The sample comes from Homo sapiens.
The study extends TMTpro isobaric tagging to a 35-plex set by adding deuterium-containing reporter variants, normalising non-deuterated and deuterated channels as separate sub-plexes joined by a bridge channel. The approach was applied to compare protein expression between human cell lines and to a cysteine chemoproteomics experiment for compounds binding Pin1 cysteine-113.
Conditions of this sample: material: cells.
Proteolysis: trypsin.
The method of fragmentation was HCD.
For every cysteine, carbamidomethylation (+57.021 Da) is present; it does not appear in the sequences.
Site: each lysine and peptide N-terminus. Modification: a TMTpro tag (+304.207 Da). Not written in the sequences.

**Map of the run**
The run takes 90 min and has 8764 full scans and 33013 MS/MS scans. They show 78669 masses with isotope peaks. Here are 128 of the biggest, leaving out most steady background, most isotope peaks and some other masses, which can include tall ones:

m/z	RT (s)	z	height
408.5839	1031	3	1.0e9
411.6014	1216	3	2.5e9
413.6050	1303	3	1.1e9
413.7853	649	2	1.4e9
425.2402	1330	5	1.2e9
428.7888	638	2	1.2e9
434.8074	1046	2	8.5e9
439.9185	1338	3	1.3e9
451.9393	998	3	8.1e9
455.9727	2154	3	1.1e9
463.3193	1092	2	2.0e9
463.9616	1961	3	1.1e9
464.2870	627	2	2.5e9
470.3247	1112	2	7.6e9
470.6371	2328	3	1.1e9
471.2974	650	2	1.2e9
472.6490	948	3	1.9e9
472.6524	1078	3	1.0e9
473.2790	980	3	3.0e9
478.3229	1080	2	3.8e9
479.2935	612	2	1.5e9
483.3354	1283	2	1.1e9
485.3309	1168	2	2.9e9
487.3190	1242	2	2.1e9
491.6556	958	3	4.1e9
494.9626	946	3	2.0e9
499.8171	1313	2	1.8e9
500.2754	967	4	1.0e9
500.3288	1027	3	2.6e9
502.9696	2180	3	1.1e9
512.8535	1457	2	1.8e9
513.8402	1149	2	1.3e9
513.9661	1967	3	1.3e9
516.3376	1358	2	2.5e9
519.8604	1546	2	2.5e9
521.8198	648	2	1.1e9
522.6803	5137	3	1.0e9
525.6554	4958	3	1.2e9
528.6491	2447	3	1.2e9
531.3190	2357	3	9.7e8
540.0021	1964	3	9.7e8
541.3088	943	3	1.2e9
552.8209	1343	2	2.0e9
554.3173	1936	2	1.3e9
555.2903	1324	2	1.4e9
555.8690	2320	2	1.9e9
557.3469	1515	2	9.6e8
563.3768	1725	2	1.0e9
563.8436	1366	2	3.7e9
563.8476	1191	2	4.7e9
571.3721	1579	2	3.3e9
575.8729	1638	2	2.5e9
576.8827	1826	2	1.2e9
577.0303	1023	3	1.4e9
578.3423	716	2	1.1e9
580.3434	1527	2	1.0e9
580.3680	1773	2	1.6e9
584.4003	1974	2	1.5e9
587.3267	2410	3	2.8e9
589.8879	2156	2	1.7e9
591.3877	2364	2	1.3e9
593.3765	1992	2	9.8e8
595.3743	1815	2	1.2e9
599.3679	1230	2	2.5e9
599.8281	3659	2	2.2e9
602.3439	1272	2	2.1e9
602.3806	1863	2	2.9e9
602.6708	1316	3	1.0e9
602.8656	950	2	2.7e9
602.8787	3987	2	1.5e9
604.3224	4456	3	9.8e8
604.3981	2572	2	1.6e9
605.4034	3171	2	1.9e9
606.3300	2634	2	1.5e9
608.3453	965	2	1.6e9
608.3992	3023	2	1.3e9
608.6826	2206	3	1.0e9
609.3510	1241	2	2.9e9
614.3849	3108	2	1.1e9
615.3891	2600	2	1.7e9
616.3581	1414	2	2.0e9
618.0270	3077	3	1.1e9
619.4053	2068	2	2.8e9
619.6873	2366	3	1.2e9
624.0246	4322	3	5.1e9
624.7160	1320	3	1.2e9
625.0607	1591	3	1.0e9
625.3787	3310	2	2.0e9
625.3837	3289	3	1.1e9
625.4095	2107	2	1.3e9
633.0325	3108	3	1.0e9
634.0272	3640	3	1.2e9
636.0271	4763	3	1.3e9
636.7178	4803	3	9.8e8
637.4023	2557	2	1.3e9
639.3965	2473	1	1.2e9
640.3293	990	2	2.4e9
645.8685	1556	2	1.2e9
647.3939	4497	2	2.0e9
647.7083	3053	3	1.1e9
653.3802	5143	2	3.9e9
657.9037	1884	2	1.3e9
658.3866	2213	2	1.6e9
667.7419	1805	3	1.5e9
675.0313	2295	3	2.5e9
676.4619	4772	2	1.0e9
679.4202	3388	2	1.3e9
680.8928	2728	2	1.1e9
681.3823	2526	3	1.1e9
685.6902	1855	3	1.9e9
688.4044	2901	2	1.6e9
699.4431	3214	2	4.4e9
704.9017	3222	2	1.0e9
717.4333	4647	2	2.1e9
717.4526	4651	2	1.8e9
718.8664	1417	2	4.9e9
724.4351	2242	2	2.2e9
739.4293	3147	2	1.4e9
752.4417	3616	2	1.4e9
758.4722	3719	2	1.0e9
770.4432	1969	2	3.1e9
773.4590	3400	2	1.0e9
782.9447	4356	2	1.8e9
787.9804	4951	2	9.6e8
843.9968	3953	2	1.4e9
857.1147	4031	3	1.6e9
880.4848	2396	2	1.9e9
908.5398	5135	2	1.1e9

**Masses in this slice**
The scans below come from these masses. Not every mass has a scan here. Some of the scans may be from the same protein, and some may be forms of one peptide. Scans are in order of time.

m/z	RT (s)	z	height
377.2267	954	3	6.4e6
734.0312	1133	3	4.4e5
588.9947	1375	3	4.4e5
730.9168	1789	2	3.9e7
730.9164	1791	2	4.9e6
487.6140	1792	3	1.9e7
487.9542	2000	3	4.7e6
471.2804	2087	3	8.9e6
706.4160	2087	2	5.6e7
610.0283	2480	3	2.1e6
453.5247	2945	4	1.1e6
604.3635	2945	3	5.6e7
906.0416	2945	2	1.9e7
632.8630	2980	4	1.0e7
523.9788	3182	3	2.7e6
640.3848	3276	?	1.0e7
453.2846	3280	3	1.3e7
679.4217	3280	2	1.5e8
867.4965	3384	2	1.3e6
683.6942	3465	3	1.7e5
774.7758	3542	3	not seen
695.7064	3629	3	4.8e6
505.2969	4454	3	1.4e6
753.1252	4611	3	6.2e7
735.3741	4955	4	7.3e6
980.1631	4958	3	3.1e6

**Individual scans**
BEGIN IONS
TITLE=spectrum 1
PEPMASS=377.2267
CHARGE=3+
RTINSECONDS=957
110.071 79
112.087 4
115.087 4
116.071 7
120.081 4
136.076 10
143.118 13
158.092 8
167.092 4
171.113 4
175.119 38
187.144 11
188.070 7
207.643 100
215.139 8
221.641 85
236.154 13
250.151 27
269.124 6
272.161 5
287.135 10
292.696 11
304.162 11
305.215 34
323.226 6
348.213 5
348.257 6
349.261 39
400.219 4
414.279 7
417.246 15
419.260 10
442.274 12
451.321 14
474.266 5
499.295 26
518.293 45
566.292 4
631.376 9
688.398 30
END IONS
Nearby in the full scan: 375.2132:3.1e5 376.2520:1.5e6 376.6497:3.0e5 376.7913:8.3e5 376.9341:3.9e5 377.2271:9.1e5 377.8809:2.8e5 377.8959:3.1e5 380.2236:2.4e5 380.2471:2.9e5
Rank 1: HGLTLER (near certain, 99%)
Source protein: Enhancer of mRNA-decapping protein 3 (EDC3, Q96F86)
What each peak is:
y1+ +R	175.12
y2+ +E	304.16
y3+ +L	417.25
y4+ +T	518.29
y5+ +L	631.38
y6+ +G	688.40
b1+ +H	442.27
b1++	221.64
b2+ +G	499.30
b2++	250.15
y1-NH3+	158.09
y2-NH3+	287.14
y3-NH3+	400.22
b4-H2O++	348.21
a1+	414.28
internal-GL-CO	143.12
internal-GL	171.11
internal-LT-CO	187.14
internal-LT	215.14
internal-GLT	272.16
Imm-H	110.07
Imm-R-NH3	112.09
cleaved tag	305.22

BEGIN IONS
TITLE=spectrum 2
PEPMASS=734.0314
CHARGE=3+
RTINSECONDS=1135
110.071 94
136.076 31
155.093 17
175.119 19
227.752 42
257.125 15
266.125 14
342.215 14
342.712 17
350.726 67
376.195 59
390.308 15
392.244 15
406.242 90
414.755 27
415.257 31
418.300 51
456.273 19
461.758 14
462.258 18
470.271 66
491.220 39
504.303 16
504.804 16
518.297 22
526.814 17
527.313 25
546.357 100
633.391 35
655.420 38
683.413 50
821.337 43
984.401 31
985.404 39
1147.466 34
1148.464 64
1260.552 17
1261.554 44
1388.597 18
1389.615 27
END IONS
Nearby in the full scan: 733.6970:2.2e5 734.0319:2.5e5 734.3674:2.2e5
Rank 1: LQHQQLYYSQDDSNR with an M+1 precursor (near certain, 99%)
Source protein: Plakophilin-4 (PKP4, Q99569)
What each peak is:
y1+ +R	175.12
y3+ +SN	376.20
y4+ +D	491.22
y7+ +SQD	821.34
y8+ +Y	984.40
y9+ +Y	1147.47
y10+ +L	1260.55
y11+ +Q	1388.60
b1+ +L	418.30
b2+ +Q	546.36
b3+ +H	683.41
b3++	342.22
b4++ +Q	406.24
b5++ +Q	470.27
b6++ +L	526.81
b5-NH3++	461.76
b6-NH3++	518.30
a1+	390.31
a3+	655.42
internal-QQ	257.13
internal-QH	266.13
Imm-H	110.07
Imm-Y	136.08
b5-NH3++ 13C	462.26
b6++ 13C	527.31
y8+ 13C	985.40
y9+ 13C	1148.46
y10+ 13C	1261.55

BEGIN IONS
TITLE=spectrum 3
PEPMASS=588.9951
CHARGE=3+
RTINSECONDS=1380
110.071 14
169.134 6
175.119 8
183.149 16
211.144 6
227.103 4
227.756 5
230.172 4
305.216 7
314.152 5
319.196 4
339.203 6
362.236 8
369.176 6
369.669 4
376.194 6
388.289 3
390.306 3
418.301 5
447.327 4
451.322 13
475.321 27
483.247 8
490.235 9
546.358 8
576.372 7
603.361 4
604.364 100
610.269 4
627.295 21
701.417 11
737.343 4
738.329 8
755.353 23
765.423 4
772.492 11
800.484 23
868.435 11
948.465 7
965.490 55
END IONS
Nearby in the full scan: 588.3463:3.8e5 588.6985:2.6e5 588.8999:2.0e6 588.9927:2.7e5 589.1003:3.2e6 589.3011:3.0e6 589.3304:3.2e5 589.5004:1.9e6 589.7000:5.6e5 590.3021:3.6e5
Rank 1: GLEPVPIQHNGGSR (near certain, 99%)
Source protein: Isoform 2 of BRCA2 and CDKN1A-interacting protein (BCCIP, Q9P287-2)
What each peak is:
y1+ +R	175.12
y4+ +GGS	376.19
y5+ +N	490.24
y6+ +H	627.30
y6++	314.15
y7+ +Q	755.35
y8+ +I	868.44
y9+ +P	965.49
y9++	483.25
b1+ +G	362.24
b2+ +L	475.32
b3+ +E	604.36
b4+ +P	701.42
b5+ +V	800.48
y6-NH3+	610.27
y7-H2O+	737.34
y7-NH3+	738.33
y7-H2O++	369.18
y7-NH3++	369.67
y9-NH3+	948.47
a2+	447.33
a3+	576.37
a5+	772.49
internal-PI-CO	183.15
internal-PI	211.14
internal-EP	227.10
internal-PIQ	339.20
Imm-H	110.07
cleaved tag	305.22

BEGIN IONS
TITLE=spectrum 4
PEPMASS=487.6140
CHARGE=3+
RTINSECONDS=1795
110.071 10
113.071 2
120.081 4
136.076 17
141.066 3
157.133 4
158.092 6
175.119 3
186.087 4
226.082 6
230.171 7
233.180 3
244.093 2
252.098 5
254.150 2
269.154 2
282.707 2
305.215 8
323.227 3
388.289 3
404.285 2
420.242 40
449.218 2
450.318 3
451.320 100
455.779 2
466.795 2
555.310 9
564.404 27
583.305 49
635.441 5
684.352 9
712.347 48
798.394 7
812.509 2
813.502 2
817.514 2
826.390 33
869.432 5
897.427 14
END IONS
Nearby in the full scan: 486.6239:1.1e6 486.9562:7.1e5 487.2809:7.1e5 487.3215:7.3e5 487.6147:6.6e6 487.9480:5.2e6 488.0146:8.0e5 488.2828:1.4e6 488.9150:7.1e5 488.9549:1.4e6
Rank 1: DYENAIK (near certain, 99%)
Source protein: Serine/threonine-protein phosphatase 5 (PPP5C, P53041)
What each peak is:
y1+ +K	451.32
y2+ +I	564.40
y2++	282.71
y3+ +A	635.44
b1+ +D	420.24
b2+ +Y	583.31
b3+ +E	712.35
b4+ +N	826.39
b5+ +A	897.43
a2+	555.31
a3+	684.35
a4+	798.39
a5+	869.43
internal-NA-CO	158.09
internal-NA	186.09
internal-EN-H2O	226.08
internal-EN	244.09
Imm-Y	136.08
cleaved tag	305.22

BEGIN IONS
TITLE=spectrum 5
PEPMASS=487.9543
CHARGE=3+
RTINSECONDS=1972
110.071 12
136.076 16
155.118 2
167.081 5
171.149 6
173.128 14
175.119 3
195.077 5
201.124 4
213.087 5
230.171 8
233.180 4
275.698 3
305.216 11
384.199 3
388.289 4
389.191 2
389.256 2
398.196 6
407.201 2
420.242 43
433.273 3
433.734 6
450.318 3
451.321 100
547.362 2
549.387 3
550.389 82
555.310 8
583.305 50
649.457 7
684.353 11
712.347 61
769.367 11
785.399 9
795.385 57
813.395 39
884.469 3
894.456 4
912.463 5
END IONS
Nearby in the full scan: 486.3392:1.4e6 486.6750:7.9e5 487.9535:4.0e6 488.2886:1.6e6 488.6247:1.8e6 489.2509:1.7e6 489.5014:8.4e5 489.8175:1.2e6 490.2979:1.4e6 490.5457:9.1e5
Rank 1: DYETVVK (near certain, 99%)
Source protein: Serine/threonine-protein phosphatase 5 (PPP5C, P53041)
What each peak is:
y1+ +K	451.32
y2+ +V	550.39
y2++	275.70
y3+ +V	649.46
b1+ +D	420.24
b2+ +Y	583.31
b3+ +E	712.35
b4+ +T	813.40
b5+ +V	912.46
b4-H2O+	795.39
b5-H2O+	894.46
a2+	555.31
a3+	684.35
a4+	785.40
a5+	884.47
internal-TV-CO	173.13
internal-TV	201.12
Imm-Y	136.08
cleaved tag	305.22

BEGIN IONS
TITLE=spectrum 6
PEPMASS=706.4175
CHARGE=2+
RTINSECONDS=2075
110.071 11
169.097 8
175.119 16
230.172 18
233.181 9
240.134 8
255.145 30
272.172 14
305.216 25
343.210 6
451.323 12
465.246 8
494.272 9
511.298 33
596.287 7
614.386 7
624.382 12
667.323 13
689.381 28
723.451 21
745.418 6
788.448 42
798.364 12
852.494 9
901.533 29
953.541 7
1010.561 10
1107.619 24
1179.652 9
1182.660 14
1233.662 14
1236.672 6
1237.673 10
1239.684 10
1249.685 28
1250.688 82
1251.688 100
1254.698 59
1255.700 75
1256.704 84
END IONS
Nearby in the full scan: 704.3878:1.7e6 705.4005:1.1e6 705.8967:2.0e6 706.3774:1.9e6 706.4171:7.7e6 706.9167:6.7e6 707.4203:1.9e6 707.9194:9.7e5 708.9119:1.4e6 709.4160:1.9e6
Rank 1: PGTEVIPAAPR (near certain, 99%)
Source protein: FLYWCH family member 2 (FLYWCH2, Q96CP2)
What each peak is:
y1+ +R	175.12
y2+ +P	272.17
y3+ +A	343.21
y5+ +PA	511.30
y6+ +I	624.38
y7+ +V	723.45
y8+ +E	852.49
y9+ +T	953.54
y10+ +G	1010.56
b4+	689.38
b5+ +V	788.45
b6+ +I	901.53
y2-NH3+	255.15
y5-NH3+	494.27
internal-PAA	240.13
cleaved tag	305.22

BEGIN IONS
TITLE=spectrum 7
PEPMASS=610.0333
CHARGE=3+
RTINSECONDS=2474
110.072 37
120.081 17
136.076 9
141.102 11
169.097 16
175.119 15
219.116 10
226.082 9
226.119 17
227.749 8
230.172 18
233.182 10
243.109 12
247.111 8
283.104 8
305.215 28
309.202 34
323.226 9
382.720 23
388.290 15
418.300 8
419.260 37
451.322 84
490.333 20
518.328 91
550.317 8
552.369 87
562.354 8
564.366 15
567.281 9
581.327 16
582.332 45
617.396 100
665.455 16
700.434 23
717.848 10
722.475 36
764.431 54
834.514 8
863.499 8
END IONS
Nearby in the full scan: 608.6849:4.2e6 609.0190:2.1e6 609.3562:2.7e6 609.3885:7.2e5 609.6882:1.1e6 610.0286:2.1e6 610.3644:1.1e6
Rank 1: NVVM[Oxidation]VNQGLTK with an M+1 precursor (very likely, 90%)
Source protein: G2/mitotic-specific cyclin-B1 (CCNB1, P14635)
What each peak is:
y1+ +K	451.32
y2+ +T	552.37
y3+ +L	665.46
y4+ +G	722.48
b1+ +N	419.26
b2+ +V	518.33
b3+ +V	617.40
b4+ +M[Oxidation]	764.43
b5+ +V	863.50
b4-CH4SO+	700.43
a2+	490.33
internal-VM[Oxidation]-CO	219.12
internal-NQ	243.11
internal-VM[Oxidation]	247.11
cleaved tag	305.22

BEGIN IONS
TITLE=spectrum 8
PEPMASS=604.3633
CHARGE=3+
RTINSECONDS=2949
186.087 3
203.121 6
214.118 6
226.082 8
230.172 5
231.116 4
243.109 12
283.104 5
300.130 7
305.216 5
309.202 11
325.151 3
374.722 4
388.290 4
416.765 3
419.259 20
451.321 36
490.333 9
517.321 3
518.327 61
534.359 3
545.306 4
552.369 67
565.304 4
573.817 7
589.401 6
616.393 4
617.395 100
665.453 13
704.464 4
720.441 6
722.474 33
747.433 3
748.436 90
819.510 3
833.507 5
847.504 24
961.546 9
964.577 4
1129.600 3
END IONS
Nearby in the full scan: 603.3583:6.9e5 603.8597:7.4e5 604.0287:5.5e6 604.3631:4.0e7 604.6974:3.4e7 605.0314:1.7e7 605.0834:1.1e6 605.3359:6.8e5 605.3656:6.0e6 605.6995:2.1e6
Rank 1: NVVMVNQGLTK (near certain, 99%)
Source protein: G2/mitotic-specific cyclin-B1 (CCNB1, P14635)
What each peak is:
y1+ +K	451.32
y2+ +T	552.37
y3+ +L	665.45
y4+ +G	722.47
y6+ +NQ	964.58
b1+ +N	419.26
b2+ +V	518.33
b3+ +V	617.40
b4+ +M	748.44
b5+ +V	847.50
b6+ +N	961.55
y2-H2O+	534.36
y4-H2O+	704.46
y5-NH3+	833.51
y5-H2O++	416.77
b8-NH3+	1129.60
a2+	490.33
a3+	589.40
a4+	720.44
a5+	819.51
internal-QG	186.09
internal-VM-CO	203.12
internal-VN	214.12
internal-VM	231.12
internal-NQ	243.11
internal-NQG	300.13
cleaved tag	305.22

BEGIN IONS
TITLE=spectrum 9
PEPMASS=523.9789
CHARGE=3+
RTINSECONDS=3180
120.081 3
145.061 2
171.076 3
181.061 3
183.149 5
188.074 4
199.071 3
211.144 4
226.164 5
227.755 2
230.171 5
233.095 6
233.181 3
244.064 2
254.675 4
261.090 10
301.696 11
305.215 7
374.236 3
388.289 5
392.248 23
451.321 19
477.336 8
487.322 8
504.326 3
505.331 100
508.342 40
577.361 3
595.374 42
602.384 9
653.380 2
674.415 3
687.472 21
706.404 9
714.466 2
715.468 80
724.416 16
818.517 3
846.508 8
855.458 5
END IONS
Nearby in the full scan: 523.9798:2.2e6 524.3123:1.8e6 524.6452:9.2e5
Rank 1: SLPLMESGK (near certain, 99%)
Source protein: Disco-interacting protein 2 homolog A (DIP2A, Q14689) (or a close relative)
What each peak is:
y1+ +K	451.32
y1++	226.16
y2+ +G	508.34
y2++	254.68
y3+ +S	595.37
y4+ +E	724.42
y5+ +M	855.46
b1+ +S	392.25
b2+ +L	505.33
b3+ +P	602.38
b4+ +L	715.47
b5+ +M	846.51
y3-H2O+	577.36
y4-H2O+	706.40
b2-H2O+	487.32
a2+	477.34
a4+	687.47
a5+	818.52
internal-SG	145.06
internal-LP-CO	183.15
internal-LP	211.14
internal-ME-CO	233.10
internal-ME	261.09
cleaved tag	305.22

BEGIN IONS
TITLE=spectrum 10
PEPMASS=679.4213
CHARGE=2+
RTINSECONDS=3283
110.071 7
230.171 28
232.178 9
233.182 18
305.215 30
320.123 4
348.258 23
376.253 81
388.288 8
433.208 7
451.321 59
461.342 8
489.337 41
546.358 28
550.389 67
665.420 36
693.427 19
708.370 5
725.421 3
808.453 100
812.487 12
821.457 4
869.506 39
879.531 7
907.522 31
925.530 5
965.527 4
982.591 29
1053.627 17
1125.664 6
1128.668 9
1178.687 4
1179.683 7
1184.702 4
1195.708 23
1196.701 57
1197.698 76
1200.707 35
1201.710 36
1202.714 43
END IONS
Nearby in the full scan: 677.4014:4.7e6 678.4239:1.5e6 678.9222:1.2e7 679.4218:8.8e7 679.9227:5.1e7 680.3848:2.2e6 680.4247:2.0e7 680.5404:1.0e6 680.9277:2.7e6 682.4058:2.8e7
Rank 1: ALGFDVK (near certain, 99%)
Source protein: Centrin-3 (CETN3, O15182)
What each peak is:
y1+ +K	451.32
y2+ +V	550.39
y3+ +D	665.42
y4+ +F	812.49
y5+ +G	869.51
y6+ +L	982.59
b1+ +A	376.25
b2+ +L	489.34
b3+ +G	546.36
b4+ +F	693.43
b5+ +D	808.45
b6+ +V	907.52
a1+	348.26
a2+	461.34
a6+	879.53
internal-GFD	320.12
internal-LGFD	433.21
cleaved tag	305.22

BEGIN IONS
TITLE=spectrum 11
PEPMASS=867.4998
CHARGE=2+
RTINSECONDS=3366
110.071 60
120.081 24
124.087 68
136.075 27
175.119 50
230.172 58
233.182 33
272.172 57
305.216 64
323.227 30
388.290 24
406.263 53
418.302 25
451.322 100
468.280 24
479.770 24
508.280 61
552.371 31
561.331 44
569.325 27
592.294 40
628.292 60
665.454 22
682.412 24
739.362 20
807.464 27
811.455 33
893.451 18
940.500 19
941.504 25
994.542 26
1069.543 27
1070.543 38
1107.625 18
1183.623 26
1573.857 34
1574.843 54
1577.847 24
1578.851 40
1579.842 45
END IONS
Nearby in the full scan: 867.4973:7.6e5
Rank 1: TYLEEELTK (near certain, 99%)
Source protein: Inositol-trisphosphate 3-kinase A (ITPKA, P23677) (or a close relative)
What each peak is:
y1+ +K	451.32
y2+ +T	552.37
y3+ +L	665.45
b1+ +T	406.26
b2+ +Y	569.33
b3+ +L	682.41
b4+ +E	811.46
b5+ +E	940.50
b6+ +E	1069.54
Imm-Y	136.08
cleaved tag	305.22

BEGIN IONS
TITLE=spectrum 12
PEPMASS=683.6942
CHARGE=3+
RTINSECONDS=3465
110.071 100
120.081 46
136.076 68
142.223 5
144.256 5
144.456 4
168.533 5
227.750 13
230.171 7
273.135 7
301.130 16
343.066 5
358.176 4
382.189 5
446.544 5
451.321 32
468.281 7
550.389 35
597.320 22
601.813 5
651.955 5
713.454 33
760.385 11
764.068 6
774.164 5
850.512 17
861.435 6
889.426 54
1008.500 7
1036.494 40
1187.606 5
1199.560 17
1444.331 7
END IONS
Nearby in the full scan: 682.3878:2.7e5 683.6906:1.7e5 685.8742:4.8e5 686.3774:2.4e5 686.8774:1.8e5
Rank 1: YEYEFYHYVK (near certain, 99%)
Source protein: Uronyl 2-sulfotransferase (UST, Q9Y2C2)
What each peak is:
y1+ +K	451.32
y2+ +V	550.39
y3+ +Y	713.45
y4+ +H	850.51
b1+ +Y	468.28
b2+ +E	597.32
b3+ +Y	760.39
b4+ +E	889.43
b5+ +F	1036.49
b6+ +Y	1199.56
a4+	861.44
a5+	1008.50
internal-YH-CO	273.14
internal-YH	301.13
Imm-H	110.07
Imm-F	120.08
Imm-Y	136.08

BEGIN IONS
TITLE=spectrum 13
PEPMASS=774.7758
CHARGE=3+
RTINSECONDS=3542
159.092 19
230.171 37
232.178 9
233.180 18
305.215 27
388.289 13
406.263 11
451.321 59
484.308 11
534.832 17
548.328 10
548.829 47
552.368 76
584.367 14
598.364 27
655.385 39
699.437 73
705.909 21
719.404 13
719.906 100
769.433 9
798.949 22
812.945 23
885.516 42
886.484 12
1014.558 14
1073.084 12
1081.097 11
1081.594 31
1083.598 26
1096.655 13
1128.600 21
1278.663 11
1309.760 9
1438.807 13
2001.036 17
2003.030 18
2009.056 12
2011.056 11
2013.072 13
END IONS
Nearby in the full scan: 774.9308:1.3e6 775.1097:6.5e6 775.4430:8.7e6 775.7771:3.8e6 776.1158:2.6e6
Rank 1: none found

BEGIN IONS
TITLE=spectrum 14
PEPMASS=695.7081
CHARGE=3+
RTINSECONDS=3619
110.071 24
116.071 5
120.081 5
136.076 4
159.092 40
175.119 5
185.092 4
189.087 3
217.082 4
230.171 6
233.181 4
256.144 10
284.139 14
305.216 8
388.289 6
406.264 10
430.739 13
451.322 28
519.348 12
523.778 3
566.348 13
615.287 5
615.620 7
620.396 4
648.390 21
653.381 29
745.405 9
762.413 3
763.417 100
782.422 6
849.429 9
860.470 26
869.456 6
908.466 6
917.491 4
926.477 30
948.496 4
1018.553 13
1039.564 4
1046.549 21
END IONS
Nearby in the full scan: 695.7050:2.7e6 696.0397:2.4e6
Rank 1: TLEDPWIGSESDK (near certain, 99%)
Source protein: DnaJ homolog subfamily C member 16 (DNAJC16, Q9Y2G8)
What each peak is:
y1+ +K	451.32
y2+ +D	566.35
y3+ +S	653.38
y4+ +E	782.42
y5+ +S	869.46
y6+ +G	926.48
y7+ +I	1039.56
b1+ +T	406.26
b2+ +L	519.35
b3+ +E	648.39
b4+ +D	763.42
b5+ +P	860.47
b6+ +W	1046.55
y6-H2O+	908.47
b4-H2O+	745.41
a3+	620.40
a6+	1018.55
internal-SE-CO	189.09
internal-SE	217.08
internal-PW-CO	256.14
internal-PW	284.14
Imm-W	159.09
cleaved tag	305.22

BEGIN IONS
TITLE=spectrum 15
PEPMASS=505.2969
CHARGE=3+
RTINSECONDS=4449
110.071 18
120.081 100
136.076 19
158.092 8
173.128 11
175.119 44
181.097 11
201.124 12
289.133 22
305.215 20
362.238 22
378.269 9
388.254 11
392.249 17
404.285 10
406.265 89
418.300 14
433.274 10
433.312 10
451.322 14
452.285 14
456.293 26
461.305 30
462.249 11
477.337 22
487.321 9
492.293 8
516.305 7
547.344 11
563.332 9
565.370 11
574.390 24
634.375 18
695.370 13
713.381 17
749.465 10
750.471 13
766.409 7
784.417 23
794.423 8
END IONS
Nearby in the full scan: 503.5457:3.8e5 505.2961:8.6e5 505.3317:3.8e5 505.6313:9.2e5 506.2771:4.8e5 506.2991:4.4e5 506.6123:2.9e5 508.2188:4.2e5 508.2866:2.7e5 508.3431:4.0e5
Rank 1: GVIFTEAFVAR (near certain, 99%)
Source protein: E3 UFM1-protein ligase 1 (UFL1, O94874)
What each peak is:
y1+ +R	175.12
y4+ +FVA	492.29
y5+ +A	563.33
b1+ +G	362.24
b2+ +V	461.31
b3+ +I	574.39
y1-NH3+	158.09
a2+	433.31
Imm-F	120.08
cleaved tag	305.22

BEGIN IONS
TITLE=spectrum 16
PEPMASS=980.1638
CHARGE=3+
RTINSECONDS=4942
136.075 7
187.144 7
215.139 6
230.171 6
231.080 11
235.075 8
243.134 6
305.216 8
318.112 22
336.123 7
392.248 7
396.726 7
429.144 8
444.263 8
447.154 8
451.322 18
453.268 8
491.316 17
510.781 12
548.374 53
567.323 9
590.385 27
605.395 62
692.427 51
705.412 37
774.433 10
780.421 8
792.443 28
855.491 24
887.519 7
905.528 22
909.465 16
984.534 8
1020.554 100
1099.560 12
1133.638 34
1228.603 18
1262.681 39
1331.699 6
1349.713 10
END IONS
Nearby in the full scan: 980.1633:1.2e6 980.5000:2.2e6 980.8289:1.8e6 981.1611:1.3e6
Rank 1: SVVDSLDIESM[Oxidation]TIEDEYSGPK (near certain, 99%)
Source protein: Serine/threonine-protein phosphatase 5 (PPP5C, P53041)
What each peak is:
y1+ +K	451.32
y2+ +P	548.37
y3+ +G	605.40
y4+ +S	692.43
y5+ +Y	855.49
y6+ +E	984.53
y7+ +D	1099.56
y8+ +E	1228.60
b1+ +S	392.25
b2+ +V	491.32
b3+ +V	590.39
b4+ +D	705.41
b5+ +S	792.44
b6+ +L	905.53
b7+ +D	1020.55
b8+ +I	1133.64
b9+ +E	1262.68
b10+ +S	1349.71
b5-H2O+	774.43
b6-H2O+	887.52
b10-H2O+	1331.70
internal-TI-CO	187.14
internal-TI	215.14
internal-SM[Oxidation]	235.08
internal-IE	243.13
internal-SM[Oxidation]T-H2O	318.11
internal-SM[Oxidation]T	336.12
Imm-Y	136.08
cleaved tag	305.22

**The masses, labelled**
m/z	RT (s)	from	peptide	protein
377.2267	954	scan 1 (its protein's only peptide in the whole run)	HGLTLER	EDC3 (rests on one peptide)
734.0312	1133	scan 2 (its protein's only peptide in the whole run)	LQHQQLYYSQDDSNR with an M+1 precursor	PKP4 (rests on one peptide)
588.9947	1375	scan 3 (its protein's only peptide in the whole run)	GLEPVPIQHNGGSR	BCCIP (rests on one peptide)
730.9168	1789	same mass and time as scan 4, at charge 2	DYENAIK	PPP5C
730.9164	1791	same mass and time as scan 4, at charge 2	DYENAIK	PPP5C
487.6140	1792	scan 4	DYENAIK	PPP5C
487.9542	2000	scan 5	DYETVVK	PPP5C
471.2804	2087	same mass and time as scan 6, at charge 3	PGTEVIPAAPR	FLYWCH2
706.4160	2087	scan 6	PGTEVIPAAPR	FLYWCH2
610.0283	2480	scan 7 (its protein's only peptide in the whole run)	NVVM[Oxidation]VNQGLTK with an M+1 precursor	CCNB1 (rests on one peptide)
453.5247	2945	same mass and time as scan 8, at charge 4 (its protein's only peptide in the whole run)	NVVMVNQGLTK	CCNB1 (rests on one peptide)
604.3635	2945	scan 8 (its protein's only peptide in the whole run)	NVVMVNQGLTK	CCNB1 (rests on one peptide)
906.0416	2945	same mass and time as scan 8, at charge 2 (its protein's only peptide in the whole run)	NVVMVNQGLTK	CCNB1 (rests on one peptide)
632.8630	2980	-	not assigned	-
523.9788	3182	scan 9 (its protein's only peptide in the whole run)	SLPLMESGK	DIP2A (or a close relative) (rests on one peptide)
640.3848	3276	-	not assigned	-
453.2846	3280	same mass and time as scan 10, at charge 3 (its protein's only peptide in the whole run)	ALGFDVK	CETN3 (rests on one peptide)
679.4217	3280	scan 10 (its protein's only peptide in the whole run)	ALGFDVK	CETN3 (rests on one peptide)
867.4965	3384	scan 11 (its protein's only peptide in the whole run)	TYLEEELTK	ITPKA (or a close relative) (rests on one peptide)
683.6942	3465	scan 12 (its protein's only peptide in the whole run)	YEYEFYHYVK	UST (rests on one peptide)
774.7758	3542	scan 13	not assigned	-
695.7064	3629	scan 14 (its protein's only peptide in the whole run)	TLEDPWIGSESDK	DNAJC16 (rests on one peptide)
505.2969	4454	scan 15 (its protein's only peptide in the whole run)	GVIFTEAFVAR	UFL1 (rests on one peptide)
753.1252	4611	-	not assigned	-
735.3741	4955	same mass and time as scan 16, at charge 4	SVVDSLDIESM[Oxidation]TIEDEYSGPK	PPP5C
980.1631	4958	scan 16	SVVDSLDIESM[Oxidation]TIEDEYSGPK	PPP5C

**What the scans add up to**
- Scans 4, 5 and 16: 3 peptides of Serine/threonine-protein phosphatase 5 (PPP5C, P53041). These scans cover residues 43-49, 118-124 and 160-180 of its 499 residues.